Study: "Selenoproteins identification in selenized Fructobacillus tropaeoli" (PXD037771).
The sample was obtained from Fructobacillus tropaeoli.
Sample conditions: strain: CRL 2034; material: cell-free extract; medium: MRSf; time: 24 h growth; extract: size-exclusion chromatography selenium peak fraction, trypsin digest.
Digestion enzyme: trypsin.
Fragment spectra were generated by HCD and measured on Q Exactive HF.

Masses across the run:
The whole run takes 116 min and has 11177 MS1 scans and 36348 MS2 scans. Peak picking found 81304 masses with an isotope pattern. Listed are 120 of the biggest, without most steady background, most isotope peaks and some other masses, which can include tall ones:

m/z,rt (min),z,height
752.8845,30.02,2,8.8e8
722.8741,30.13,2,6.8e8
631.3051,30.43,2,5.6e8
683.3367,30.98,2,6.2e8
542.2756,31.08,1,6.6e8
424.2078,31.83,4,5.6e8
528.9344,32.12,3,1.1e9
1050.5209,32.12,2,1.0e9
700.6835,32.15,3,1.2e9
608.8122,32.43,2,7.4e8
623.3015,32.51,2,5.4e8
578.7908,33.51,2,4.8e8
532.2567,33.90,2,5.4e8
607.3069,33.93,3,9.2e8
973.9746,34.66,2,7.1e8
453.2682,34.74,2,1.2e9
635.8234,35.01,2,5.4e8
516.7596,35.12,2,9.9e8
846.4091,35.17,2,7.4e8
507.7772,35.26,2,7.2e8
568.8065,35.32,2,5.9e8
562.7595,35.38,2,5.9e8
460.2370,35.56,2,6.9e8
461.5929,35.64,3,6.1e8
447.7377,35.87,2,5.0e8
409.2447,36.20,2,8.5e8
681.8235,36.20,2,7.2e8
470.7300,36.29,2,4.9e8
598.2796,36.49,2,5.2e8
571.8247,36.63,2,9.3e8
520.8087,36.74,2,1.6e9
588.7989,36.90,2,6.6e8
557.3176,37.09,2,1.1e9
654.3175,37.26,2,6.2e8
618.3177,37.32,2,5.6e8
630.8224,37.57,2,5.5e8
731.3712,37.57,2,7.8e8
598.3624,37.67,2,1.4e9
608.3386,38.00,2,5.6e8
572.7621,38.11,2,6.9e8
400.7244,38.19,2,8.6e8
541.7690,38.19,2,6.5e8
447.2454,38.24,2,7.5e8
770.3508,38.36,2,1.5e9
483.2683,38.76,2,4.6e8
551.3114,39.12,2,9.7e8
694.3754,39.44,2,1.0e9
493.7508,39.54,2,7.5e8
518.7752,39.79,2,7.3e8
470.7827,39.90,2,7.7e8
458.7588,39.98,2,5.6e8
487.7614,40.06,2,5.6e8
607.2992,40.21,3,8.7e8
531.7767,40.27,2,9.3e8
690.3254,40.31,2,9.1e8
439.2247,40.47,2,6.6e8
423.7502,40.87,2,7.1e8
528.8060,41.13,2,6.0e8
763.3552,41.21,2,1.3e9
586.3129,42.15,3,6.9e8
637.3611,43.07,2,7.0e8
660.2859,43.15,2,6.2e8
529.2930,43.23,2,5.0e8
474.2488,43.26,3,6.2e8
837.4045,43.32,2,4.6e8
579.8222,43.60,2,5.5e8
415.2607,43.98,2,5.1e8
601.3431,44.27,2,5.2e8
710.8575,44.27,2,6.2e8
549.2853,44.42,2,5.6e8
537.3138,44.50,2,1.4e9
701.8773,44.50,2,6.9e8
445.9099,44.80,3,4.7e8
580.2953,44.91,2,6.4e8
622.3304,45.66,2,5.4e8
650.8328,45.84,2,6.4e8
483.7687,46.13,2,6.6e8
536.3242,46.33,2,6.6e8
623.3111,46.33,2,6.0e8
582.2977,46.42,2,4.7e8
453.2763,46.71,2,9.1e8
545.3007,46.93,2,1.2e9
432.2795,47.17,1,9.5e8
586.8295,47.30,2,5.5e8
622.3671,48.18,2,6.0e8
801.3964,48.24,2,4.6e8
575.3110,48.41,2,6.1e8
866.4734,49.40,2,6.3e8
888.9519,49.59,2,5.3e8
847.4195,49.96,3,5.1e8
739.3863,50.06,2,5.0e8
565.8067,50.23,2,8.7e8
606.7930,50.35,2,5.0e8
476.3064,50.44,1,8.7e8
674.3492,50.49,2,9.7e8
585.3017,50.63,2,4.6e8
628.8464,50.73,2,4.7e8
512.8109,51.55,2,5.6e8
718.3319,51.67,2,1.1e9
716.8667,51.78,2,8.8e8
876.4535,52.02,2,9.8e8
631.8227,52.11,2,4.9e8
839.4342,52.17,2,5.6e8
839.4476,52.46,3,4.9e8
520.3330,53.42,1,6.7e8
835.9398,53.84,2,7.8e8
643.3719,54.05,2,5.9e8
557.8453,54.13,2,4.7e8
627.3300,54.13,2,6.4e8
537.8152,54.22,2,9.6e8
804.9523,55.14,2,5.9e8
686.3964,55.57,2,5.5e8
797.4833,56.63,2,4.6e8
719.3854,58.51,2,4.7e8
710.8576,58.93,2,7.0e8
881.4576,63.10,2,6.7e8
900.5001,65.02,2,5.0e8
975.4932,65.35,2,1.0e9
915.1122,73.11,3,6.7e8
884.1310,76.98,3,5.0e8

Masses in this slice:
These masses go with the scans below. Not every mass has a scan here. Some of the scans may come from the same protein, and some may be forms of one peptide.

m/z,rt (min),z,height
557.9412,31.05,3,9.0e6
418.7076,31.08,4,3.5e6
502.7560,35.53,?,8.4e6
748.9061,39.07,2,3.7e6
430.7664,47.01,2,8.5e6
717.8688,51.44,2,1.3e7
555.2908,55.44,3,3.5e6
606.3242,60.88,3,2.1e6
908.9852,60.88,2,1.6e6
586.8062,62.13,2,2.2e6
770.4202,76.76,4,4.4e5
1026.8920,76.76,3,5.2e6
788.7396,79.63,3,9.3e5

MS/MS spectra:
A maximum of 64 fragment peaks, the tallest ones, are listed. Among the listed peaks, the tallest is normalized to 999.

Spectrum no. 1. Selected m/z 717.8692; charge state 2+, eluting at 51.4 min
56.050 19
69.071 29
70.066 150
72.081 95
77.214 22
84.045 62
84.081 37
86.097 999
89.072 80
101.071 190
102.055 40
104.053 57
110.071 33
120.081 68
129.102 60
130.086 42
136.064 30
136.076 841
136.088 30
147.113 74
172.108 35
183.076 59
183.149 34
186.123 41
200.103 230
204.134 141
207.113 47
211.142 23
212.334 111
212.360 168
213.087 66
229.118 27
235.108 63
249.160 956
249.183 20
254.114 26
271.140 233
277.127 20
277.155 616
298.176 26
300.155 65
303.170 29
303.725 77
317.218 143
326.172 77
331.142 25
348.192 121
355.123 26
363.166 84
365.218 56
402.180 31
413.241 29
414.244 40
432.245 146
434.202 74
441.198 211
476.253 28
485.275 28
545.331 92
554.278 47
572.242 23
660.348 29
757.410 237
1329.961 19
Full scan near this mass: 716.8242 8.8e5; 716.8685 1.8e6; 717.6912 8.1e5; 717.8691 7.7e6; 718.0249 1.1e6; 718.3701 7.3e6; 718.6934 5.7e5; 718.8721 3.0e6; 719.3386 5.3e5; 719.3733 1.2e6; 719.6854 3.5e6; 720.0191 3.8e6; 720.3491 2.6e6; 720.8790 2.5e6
Possible peptides:
1. IYAQAMPDIDLGK (99%)
From: Threonylcarbamoyl-AMP synthase (R53137_KAKDMLNK_00758, A0ABN9YR93)
Annotated peaks: y1 = 147.113, y2 = 204.134, y3 = 317.218, y4 = 432.245, y5 = 545.331, y7 = 757.410, b2 = 277.155, b3 = 348.192, b4 = 476.253, y1-18 = 129.102, y1-17 = 130.086, y2-18 = 186.123, a2 = 249.160, AQ-28 internal = 172.108, AQ internal = 200.103, YA-28 internal = 207.113, PD internal = 213.087, DI internal = 229.118, YA internal = 235.108, AQA internal = 271.140, PDI internal = 326.172, QAM internal = 331.142, YAQ internal = 363.166, AQAM internal = 402.180, YAQA internal = 434.202, PDID internal = 441.198, PDIDL internal = 554.278, P immonium = 70.066, Q-17 immonium = 84.045, K-17 immonium = 84.081, L/I immonium = 86.097, Q immonium = 101.071, M immonium = 104.053, Y immonium = 136.076

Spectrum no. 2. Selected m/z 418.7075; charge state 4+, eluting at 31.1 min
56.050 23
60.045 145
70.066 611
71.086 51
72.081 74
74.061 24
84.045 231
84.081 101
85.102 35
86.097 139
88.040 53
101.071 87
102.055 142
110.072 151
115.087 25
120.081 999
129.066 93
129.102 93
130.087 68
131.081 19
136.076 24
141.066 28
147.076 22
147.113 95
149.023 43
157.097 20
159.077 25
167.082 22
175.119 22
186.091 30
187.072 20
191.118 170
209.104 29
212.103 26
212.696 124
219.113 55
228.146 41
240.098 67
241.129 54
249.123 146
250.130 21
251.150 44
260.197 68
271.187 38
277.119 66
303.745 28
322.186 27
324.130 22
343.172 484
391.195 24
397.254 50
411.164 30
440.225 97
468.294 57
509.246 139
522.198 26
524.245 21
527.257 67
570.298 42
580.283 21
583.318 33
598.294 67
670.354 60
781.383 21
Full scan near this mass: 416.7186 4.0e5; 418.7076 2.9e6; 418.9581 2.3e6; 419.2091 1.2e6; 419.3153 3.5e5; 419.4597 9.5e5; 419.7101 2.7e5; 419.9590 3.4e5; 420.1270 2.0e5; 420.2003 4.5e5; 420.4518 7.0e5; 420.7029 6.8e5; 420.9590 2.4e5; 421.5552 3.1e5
Possible peptides:
1. RADPSAFEQSDAHLK (99%)
From: Amino acid:H+ symporter family (PotE) (R53137_KAKDMLNK_01269, A0ABN9YW88)
Annotated peaks: y1 = 147.113, y1^2 = 74.061, y2 = 260.197, y3 = 397.254, y4 = 468.294, y5 = 583.318, y6 = 670.354, b2 = 228.146, b3 = 343.172, b4 = 440.225, b5 = 527.257, b6 = 598.294, y1-18 = 129.102, y1-17 = 130.087, y7-17 = 781.383, y7-17^2 = 391.195, b4-17^2 = 212.103, b6-18 = 580.283, a6 = 570.298, SA-28 internal = 131.081, SA-18 internal = 141.066, SA internal = 159.077, AD internal = 187.072, AF-28 internal = 191.118, AH internal = 209.104, AF internal = 219.113, FE-28 internal = 249.123, HL internal = 251.150, FE internal = 277.119, AHL internal = 322.186, DAH internal = 324.130, SDAH internal = 411.164, S immonium = 60.045, P immonium = 70.066, E-18 immonium = 84.045, K-17 immonium = 84.081, L/I immonium = 86.097, D immonium = 88.040, Q immonium = 101.071, E immonium = 102.055, H immonium = 110.072, F immonium = 120.081

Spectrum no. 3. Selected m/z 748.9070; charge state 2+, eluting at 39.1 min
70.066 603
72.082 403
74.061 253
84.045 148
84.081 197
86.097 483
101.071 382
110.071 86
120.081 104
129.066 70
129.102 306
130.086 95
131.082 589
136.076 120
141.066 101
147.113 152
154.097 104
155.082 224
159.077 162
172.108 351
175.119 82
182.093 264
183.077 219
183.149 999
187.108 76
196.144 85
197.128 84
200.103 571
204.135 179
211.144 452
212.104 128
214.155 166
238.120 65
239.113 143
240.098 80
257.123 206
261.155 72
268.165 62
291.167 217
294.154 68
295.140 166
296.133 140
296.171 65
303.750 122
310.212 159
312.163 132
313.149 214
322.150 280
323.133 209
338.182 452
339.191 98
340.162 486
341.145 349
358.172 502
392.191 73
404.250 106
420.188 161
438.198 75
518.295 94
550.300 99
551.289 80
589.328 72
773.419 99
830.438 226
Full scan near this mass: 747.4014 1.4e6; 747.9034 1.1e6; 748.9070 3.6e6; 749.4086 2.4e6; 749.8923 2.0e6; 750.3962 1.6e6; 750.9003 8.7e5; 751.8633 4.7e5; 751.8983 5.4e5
Possible peptides:
1. QAGTPIVGPSANLSGK (99%)
From: Threonylcarbamoyl-AMP synthase (R53137_KAKDMLNK_00758, A0ABN9YR93)
Annotated peaks: y1 = 147.113, y2 = 204.135, y3 = 291.167, y4 = 404.250, y5 = 518.295, y6 = 589.328, y8 = 773.419, y9 = 830.438, b2 = 200.103, b3 = 257.123, b4 = 358.172, y1-18 = 129.102, y1-17 = 130.086, y2-17 = 187.108, b2-18 = 182.093, b2-17 = 183.077, b3-18 = 239.113, b3-17 = 240.098, b4-18 = 340.162, b4-17 = 341.145, b5-17 = 438.198, b6-18 = 550.300, b6-17 = 551.289, a1 = 101.071, a2 = 172.108, AG internal = 129.066, GT-28 internal = 131.082, GT-18 internal = 141.066, GP internal = 155.082, GT internal = 159.077, PI-28 internal = 183.149, PI internal = 211.144, PIV internal = 310.212, GPSA internal = 313.149, P immonium = 70.066, V immonium = 72.082, T immonium = 74.061, Q-17 immonium = 84.045, K-17 immonium = 84.081, L/I immonium = 86.097

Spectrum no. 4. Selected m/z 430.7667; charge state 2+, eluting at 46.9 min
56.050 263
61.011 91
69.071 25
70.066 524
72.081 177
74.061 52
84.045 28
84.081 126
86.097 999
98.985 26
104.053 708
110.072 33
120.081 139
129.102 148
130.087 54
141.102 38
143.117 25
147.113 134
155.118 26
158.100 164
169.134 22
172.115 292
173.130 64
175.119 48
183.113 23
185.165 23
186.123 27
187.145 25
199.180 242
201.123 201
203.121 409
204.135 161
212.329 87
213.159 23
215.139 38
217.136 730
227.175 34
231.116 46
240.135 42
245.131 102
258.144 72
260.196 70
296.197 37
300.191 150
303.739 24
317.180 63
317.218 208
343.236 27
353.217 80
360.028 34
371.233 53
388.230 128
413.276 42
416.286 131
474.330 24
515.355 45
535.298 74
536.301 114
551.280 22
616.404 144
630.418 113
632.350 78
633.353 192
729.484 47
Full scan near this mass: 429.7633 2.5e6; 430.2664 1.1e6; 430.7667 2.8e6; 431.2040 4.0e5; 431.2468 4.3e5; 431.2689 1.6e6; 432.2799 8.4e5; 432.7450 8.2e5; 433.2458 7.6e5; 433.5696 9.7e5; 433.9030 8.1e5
Possible peptides:
1. MLTVVLGK (99%)
From: Threonylcarbamoyl-AMP synthase (R53137_KAKDMLNK_00758, A0ABN9YR93)
Annotated peaks: y1 = 147.113, y2 = 204.135, y3 = 317.218, y4 = 416.286, y5 = 515.355, y6 = 616.404, y7 = 729.484, b2 = 245.131, y1-18 = 129.102, y1-17 = 130.087, y2-18 = 186.123, y3-17 = 300.191, a2 = 217.136, TV-28 internal = 173.130, TV-18 internal = 183.113, VL-28 internal = 185.165, LT-28 internal = 187.145, TV internal = 201.123, VL internal = 213.159, LT internal = 215.139, LTVV internal = 413.276, V immonium = 72.081, T immonium = 74.061, K-17 immonium = 84.081, L/I immonium = 86.097, M immonium = 104.053

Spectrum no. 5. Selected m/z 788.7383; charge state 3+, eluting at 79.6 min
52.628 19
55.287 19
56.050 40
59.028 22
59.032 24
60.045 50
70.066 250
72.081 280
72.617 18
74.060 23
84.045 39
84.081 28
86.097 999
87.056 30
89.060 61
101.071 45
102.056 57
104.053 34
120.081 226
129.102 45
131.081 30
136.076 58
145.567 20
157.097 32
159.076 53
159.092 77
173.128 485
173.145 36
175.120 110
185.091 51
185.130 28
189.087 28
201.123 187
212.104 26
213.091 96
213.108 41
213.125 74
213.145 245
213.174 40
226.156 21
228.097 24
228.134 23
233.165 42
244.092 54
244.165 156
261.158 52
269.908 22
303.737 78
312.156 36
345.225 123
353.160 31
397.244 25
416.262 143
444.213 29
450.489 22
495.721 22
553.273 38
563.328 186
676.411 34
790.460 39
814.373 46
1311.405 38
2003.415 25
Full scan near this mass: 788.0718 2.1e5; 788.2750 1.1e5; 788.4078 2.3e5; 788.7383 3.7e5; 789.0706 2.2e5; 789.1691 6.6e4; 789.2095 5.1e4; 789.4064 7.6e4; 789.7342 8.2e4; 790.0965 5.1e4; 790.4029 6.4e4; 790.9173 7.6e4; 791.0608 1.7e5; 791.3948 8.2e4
Possible peptides:
1. TVPSWSLGADLASASENLFAGLR as its M+2 isotope (85%)
2. something unlisted (15%)
From: Threonylcarbamoyl-AMP synthase (R53137_KAKDMLNK_00758, A0ABN9YR93)
Annotated peaks: y1 = 175.120, y3 = 345.225, y4 = 416.262, y5 = 563.328, y6 = 676.411, y7 = 790.460, b2 = 201.123, b5-18 = 553.273, a1 = 74.060, a2 = 173.128, AS-28 internal = 131.081, PS-28 internal = 157.097, AS internal = 159.076, PS internal = 185.091, LA internal = 185.130, NL internal = 228.134, LF-28 internal = 233.165, EN internal = 244.092, LF internal = 261.158, S immonium = 60.045, P immonium = 70.066, V immonium = 72.081, E-18 immonium = 84.045, L/I immonium = 86.097, N immonium = 87.056, E immonium = 102.056, F immonium = 120.081, W immonium = 159.092

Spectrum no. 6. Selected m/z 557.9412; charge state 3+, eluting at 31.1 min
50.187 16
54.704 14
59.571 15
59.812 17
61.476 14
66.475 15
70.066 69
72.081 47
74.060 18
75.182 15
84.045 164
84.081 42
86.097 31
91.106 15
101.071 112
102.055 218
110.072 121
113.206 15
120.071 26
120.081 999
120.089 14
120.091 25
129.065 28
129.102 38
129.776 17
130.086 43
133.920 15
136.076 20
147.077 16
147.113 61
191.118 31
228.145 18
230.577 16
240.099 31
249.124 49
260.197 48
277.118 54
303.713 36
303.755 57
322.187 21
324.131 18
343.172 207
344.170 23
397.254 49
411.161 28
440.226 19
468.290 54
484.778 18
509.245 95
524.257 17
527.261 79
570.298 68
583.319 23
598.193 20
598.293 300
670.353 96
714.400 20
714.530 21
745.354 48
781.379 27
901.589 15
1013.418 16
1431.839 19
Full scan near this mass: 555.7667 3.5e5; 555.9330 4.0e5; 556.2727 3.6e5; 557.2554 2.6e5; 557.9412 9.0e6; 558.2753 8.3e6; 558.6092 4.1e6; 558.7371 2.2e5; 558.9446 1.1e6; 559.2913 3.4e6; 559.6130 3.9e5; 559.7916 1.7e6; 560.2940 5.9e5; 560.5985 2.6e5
Same neutral mass as scan 2, in a different charge state and at about the same time. Recurring here: scan 2's b6, y1, y1^2, y2, y3, y4, y5 and y6.
Possible peptides:
1. RADPSAFEQSDAHLK (99%)
From: Amino acid:H+ symporter family (PotE) (R53137_KAKDMLNK_01269, A0ABN9YW88)
Annotated peaks: y1 = 147.113, y1^2 = 74.060, y2 = 260.197, y3 = 397.254, y4 = 468.290, y5 = 583.319, y6 = 670.353, b2 = 228.145, b3 = 343.172, b4 = 440.226, b5 = 527.261, b6 = 598.293, b7 = 745.354, y1-18 = 129.102, y1-17 = 130.086, y7-17 = 781.379, b5-18 = 509.245, a6 = 570.298, FE-28 internal = 249.124, FE internal = 277.118, AHL internal = 322.187, DAH internal = 324.131, SDAH internal = 411.161, P immonium = 70.066, E-18 immonium = 84.045, K-17 immonium = 84.081, L/I immonium = 86.097, Q immonium = 101.071, E immonium = 102.055, H immonium = 110.072, F immonium = 120.081

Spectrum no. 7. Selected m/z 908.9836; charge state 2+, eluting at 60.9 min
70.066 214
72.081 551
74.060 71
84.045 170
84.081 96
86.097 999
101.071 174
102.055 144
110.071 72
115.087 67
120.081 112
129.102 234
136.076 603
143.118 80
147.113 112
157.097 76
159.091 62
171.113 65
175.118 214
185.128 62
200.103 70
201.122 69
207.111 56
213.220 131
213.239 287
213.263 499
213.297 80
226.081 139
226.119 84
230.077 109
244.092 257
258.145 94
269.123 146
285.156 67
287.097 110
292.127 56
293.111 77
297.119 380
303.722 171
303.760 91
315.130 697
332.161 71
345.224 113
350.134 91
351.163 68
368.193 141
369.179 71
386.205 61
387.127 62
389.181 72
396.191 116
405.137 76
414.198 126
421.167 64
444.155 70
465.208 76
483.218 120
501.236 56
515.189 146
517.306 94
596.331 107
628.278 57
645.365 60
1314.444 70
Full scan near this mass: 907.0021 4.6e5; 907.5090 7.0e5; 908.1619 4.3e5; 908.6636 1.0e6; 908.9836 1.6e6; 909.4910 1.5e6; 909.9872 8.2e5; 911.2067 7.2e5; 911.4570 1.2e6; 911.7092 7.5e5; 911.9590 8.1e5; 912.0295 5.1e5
Possible peptides:
1. ENAVSMLVTGGLQTAAVR (90%)
From: Threonylcarbamoyl-AMP synthase (R53137_KAKDMLNK_00758, A0ABN9YR93)
Annotated peaks: y1 = 175.118, y3 = 345.224, y5 = 517.306, y6 = 645.365, b2 = 244.092, b3 = 315.130, b4 = 414.198, b2-18 = 226.081, b3-18 = 297.119, b4-18 = 396.191, b5-18 = 483.218, a1 = 102.055, a4 = 386.205, AV-28 internal = 143.118, AV internal = 171.113, VT internal = 201.122, AVS internal = 258.145, NAV internal = 285.156, SML internal = 332.161, AVSM internal = 389.181, V immonium = 72.081, T immonium = 74.060, E-18 immonium = 84.045, L/I immonium = 86.097, Q immonium = 101.071

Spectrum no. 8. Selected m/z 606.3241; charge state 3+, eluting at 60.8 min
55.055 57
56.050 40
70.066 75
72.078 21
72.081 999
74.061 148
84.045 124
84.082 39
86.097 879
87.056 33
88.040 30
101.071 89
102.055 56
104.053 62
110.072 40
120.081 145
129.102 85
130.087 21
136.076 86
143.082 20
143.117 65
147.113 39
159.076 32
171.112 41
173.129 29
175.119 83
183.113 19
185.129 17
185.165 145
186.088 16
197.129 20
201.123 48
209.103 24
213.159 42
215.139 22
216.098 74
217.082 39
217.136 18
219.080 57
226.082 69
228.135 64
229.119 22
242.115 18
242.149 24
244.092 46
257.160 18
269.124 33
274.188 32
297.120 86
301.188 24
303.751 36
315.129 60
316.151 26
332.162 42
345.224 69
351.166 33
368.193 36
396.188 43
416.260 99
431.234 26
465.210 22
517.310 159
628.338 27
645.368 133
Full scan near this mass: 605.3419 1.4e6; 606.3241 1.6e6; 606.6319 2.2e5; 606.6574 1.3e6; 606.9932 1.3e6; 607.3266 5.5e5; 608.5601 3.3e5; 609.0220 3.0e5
The same neutral mass as scan 7, in a different charge state and at about the same time. Recurring here: that scan's b2, b3, y1, y3, y5 and y6.
Possible peptides:
1. ENAVSMLVTGGLQTAAVR (90%)
From: Threonylcarbamoyl-AMP synthase (R53137_KAKDMLNK_00758, A0ABN9YR93)
Annotated peaks: y1 = 175.119, y2 = 274.188, y3 = 345.224, y4 = 416.260, y5 = 517.310, y6 = 645.368, b2 = 244.092, b3 = 315.129, y2-17 = 257.160, y6-17 = 628.338, b2-18 = 226.082, b3-18 = 297.120, b4-18 = 396.188, a1 = 102.055, a2 = 216.098, AA internal = 143.082, AV-28 internal = 143.117, TG internal = 159.076, AV internal = 171.112, VT-28 internal = 173.129, VT-18 internal = 183.113, LV-28 internal = 185.165, NA internal = 186.088, VT internal = 201.123, LV internal = 213.159, SM internal = 219.080, GGL internal = 228.135, LQ internal = 242.149, SML internal = 332.162, VSML internal = 431.234, V immonium = 72.081, T immonium = 74.061, E-18 immonium = 84.045, L/I immonium = 86.097, N immonium = 87.056, Q immonium = 101.071, M immonium = 104.053

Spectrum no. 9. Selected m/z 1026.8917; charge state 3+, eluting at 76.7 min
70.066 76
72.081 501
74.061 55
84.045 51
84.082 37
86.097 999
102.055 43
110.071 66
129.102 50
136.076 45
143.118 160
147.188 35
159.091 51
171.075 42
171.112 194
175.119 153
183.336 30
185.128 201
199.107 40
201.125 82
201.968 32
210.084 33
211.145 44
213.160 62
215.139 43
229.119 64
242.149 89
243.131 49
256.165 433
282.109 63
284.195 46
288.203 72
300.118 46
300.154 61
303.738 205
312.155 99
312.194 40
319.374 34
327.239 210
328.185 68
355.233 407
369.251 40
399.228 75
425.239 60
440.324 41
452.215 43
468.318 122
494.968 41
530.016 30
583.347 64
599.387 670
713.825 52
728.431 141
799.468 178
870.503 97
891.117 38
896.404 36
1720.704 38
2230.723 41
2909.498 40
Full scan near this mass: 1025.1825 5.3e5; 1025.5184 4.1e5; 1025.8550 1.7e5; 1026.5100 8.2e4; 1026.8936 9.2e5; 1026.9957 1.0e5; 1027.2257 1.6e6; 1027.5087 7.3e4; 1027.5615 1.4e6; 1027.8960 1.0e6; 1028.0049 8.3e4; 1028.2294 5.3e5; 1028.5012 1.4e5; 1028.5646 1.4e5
Possible peptides:
1. IAAVLDDGPTQVGLESTVIDLTAAEPTILR (90%)
From: Threonylcarbamoyl-AMP synthase (R53137_KAKDMLNK_00758, A0ABN9YR93)
Annotated peaks: y1 = 175.119, y2 = 288.203, y5 = 599.387, y6 = 728.431, y7 = 799.468, y8 = 870.503, b2 = 185.128, b3 = 256.165, b4 = 355.233, b5 = 468.318, b6 = 583.347, a4 = 327.239, a5 = 440.324, AV-28 internal = 143.118, AV internal = 171.112, PT internal = 199.107, VL internal = 213.160, LT internal = 215.139, LD internal = 229.119, AAV internal = 242.149, AVL internal = 284.195, GLE internal = 300.154, PTI internal = 312.194, VLD internal = 328.185, P immonium = 70.066, V immonium = 72.081, T immonium = 74.061, E-18 immonium = 84.045, L/I immonium = 86.097, E immonium = 102.055

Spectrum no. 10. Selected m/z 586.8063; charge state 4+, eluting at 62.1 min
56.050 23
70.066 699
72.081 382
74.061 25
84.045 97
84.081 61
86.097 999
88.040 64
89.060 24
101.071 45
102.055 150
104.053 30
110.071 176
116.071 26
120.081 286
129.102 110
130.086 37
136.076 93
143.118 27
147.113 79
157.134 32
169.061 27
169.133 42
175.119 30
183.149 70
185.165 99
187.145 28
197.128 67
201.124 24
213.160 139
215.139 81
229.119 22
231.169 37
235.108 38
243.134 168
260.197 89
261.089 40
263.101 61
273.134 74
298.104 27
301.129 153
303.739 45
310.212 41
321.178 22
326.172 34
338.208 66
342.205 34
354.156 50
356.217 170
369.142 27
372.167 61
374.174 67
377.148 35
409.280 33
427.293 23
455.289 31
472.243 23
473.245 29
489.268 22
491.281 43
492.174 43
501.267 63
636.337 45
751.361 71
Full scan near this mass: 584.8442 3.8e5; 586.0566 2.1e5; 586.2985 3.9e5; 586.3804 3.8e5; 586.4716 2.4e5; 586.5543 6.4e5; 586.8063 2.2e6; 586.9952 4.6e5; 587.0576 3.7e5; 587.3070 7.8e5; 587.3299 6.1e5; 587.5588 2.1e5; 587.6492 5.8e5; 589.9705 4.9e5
Possible peptides:
1. HYAPDKPVIVFDPLDFNDLK as its M+1 isotope (90%)
From: Threonylcarbamoyl-AMP synthase (R53137_KAKDMLNK_00758, A0ABN9YR93)
Annotated peaks: y1 = 147.113, y1^2 = 74.061, y2 = 260.197, y4 = 489.268, y5 = 636.337, y6 = 751.361, b2 = 301.129, b3 = 372.167, y1-18 = 129.102, y1-17 = 130.086, y4-17 = 472.243, b3-18 = 354.156, a2 = 273.134, PV-28 internal = 169.133, VI-28 internal = 185.165, PV internal = 197.128, LD-28 internal = 201.124, VI internal = 213.160, LD internal = 229.119, YA internal = 235.108, FD internal = 263.101, PVI internal = 310.212, DPL internal = 326.172, DFN internal = 377.148, PVIV internal = 409.280, DFND internal = 492.174, P immonium = 70.066, V immonium = 72.081, K-17 immonium = 84.081, L/I immonium = 86.097, D immonium = 88.040, H immonium = 110.071, F immonium = 120.081, Y immonium = 136.076

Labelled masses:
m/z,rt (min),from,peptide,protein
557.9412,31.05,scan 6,RADPSAFEQSDAHLK,Amino acid:H+ symporter family (PotE) (A0ABN9YW88)
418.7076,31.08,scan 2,RADPSAFEQSDAHLK,Amino acid:H+ symporter family (PotE) (A0ABN9YW88)
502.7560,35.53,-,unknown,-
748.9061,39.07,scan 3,QAGTPIVGPSANLSGK,Threonylcarbamoyl-AMP synthase (A0ABN9YR93)
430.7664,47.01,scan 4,MLTVVLGK,Threonylcarbamoyl-AMP synthase (A0ABN9YR93)
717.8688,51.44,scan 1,IYAQAMPDIDLGK,Threonylcarbamoyl-AMP synthase (A0ABN9YR93)
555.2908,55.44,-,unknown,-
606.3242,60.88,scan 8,ENAVSMLVTGGLQTAAVR,Threonylcarbamoyl-AMP synthase (A0ABN9YR93)
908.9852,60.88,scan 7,ENAVSMLVTGGLQTAAVR,Threonylcarbamoyl-AMP synthase (A0ABN9YR93)
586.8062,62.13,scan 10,HYAPDKPVIVFDPLDFNDLK as its M+1 isotope,Threonylcarbamoyl-AMP synthase (A0ABN9YR93)
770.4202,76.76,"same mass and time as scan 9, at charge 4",IAAVLDDGPTQVGLESTVIDLTAAEPTILR,Threonylcarbamoyl-AMP synthase (A0ABN9YR93)
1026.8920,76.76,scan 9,IAAVLDDGPTQVGLESTVIDLTAAEPTILR,Threonylcarbamoyl-AMP synthase (A0ABN9YR93)
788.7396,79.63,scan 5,TVPSWSLGADLASASENLFAGLR as its M+2 isotope,Threonylcarbamoyl-AMP synthase (A0ABN9YR93)

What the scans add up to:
- Scans 1, 3, 4, 5, 7, 8, 9 and 10: 7 peptides of Threonylcarbamoyl-AMP synthase (R53137_KAKDMLNK_00758, A0ABN9YR93). These scans cover residues 101-118, 131-146, 163-192, 200-207, 233-252, 274-296 and 307-319 of its 336 residues.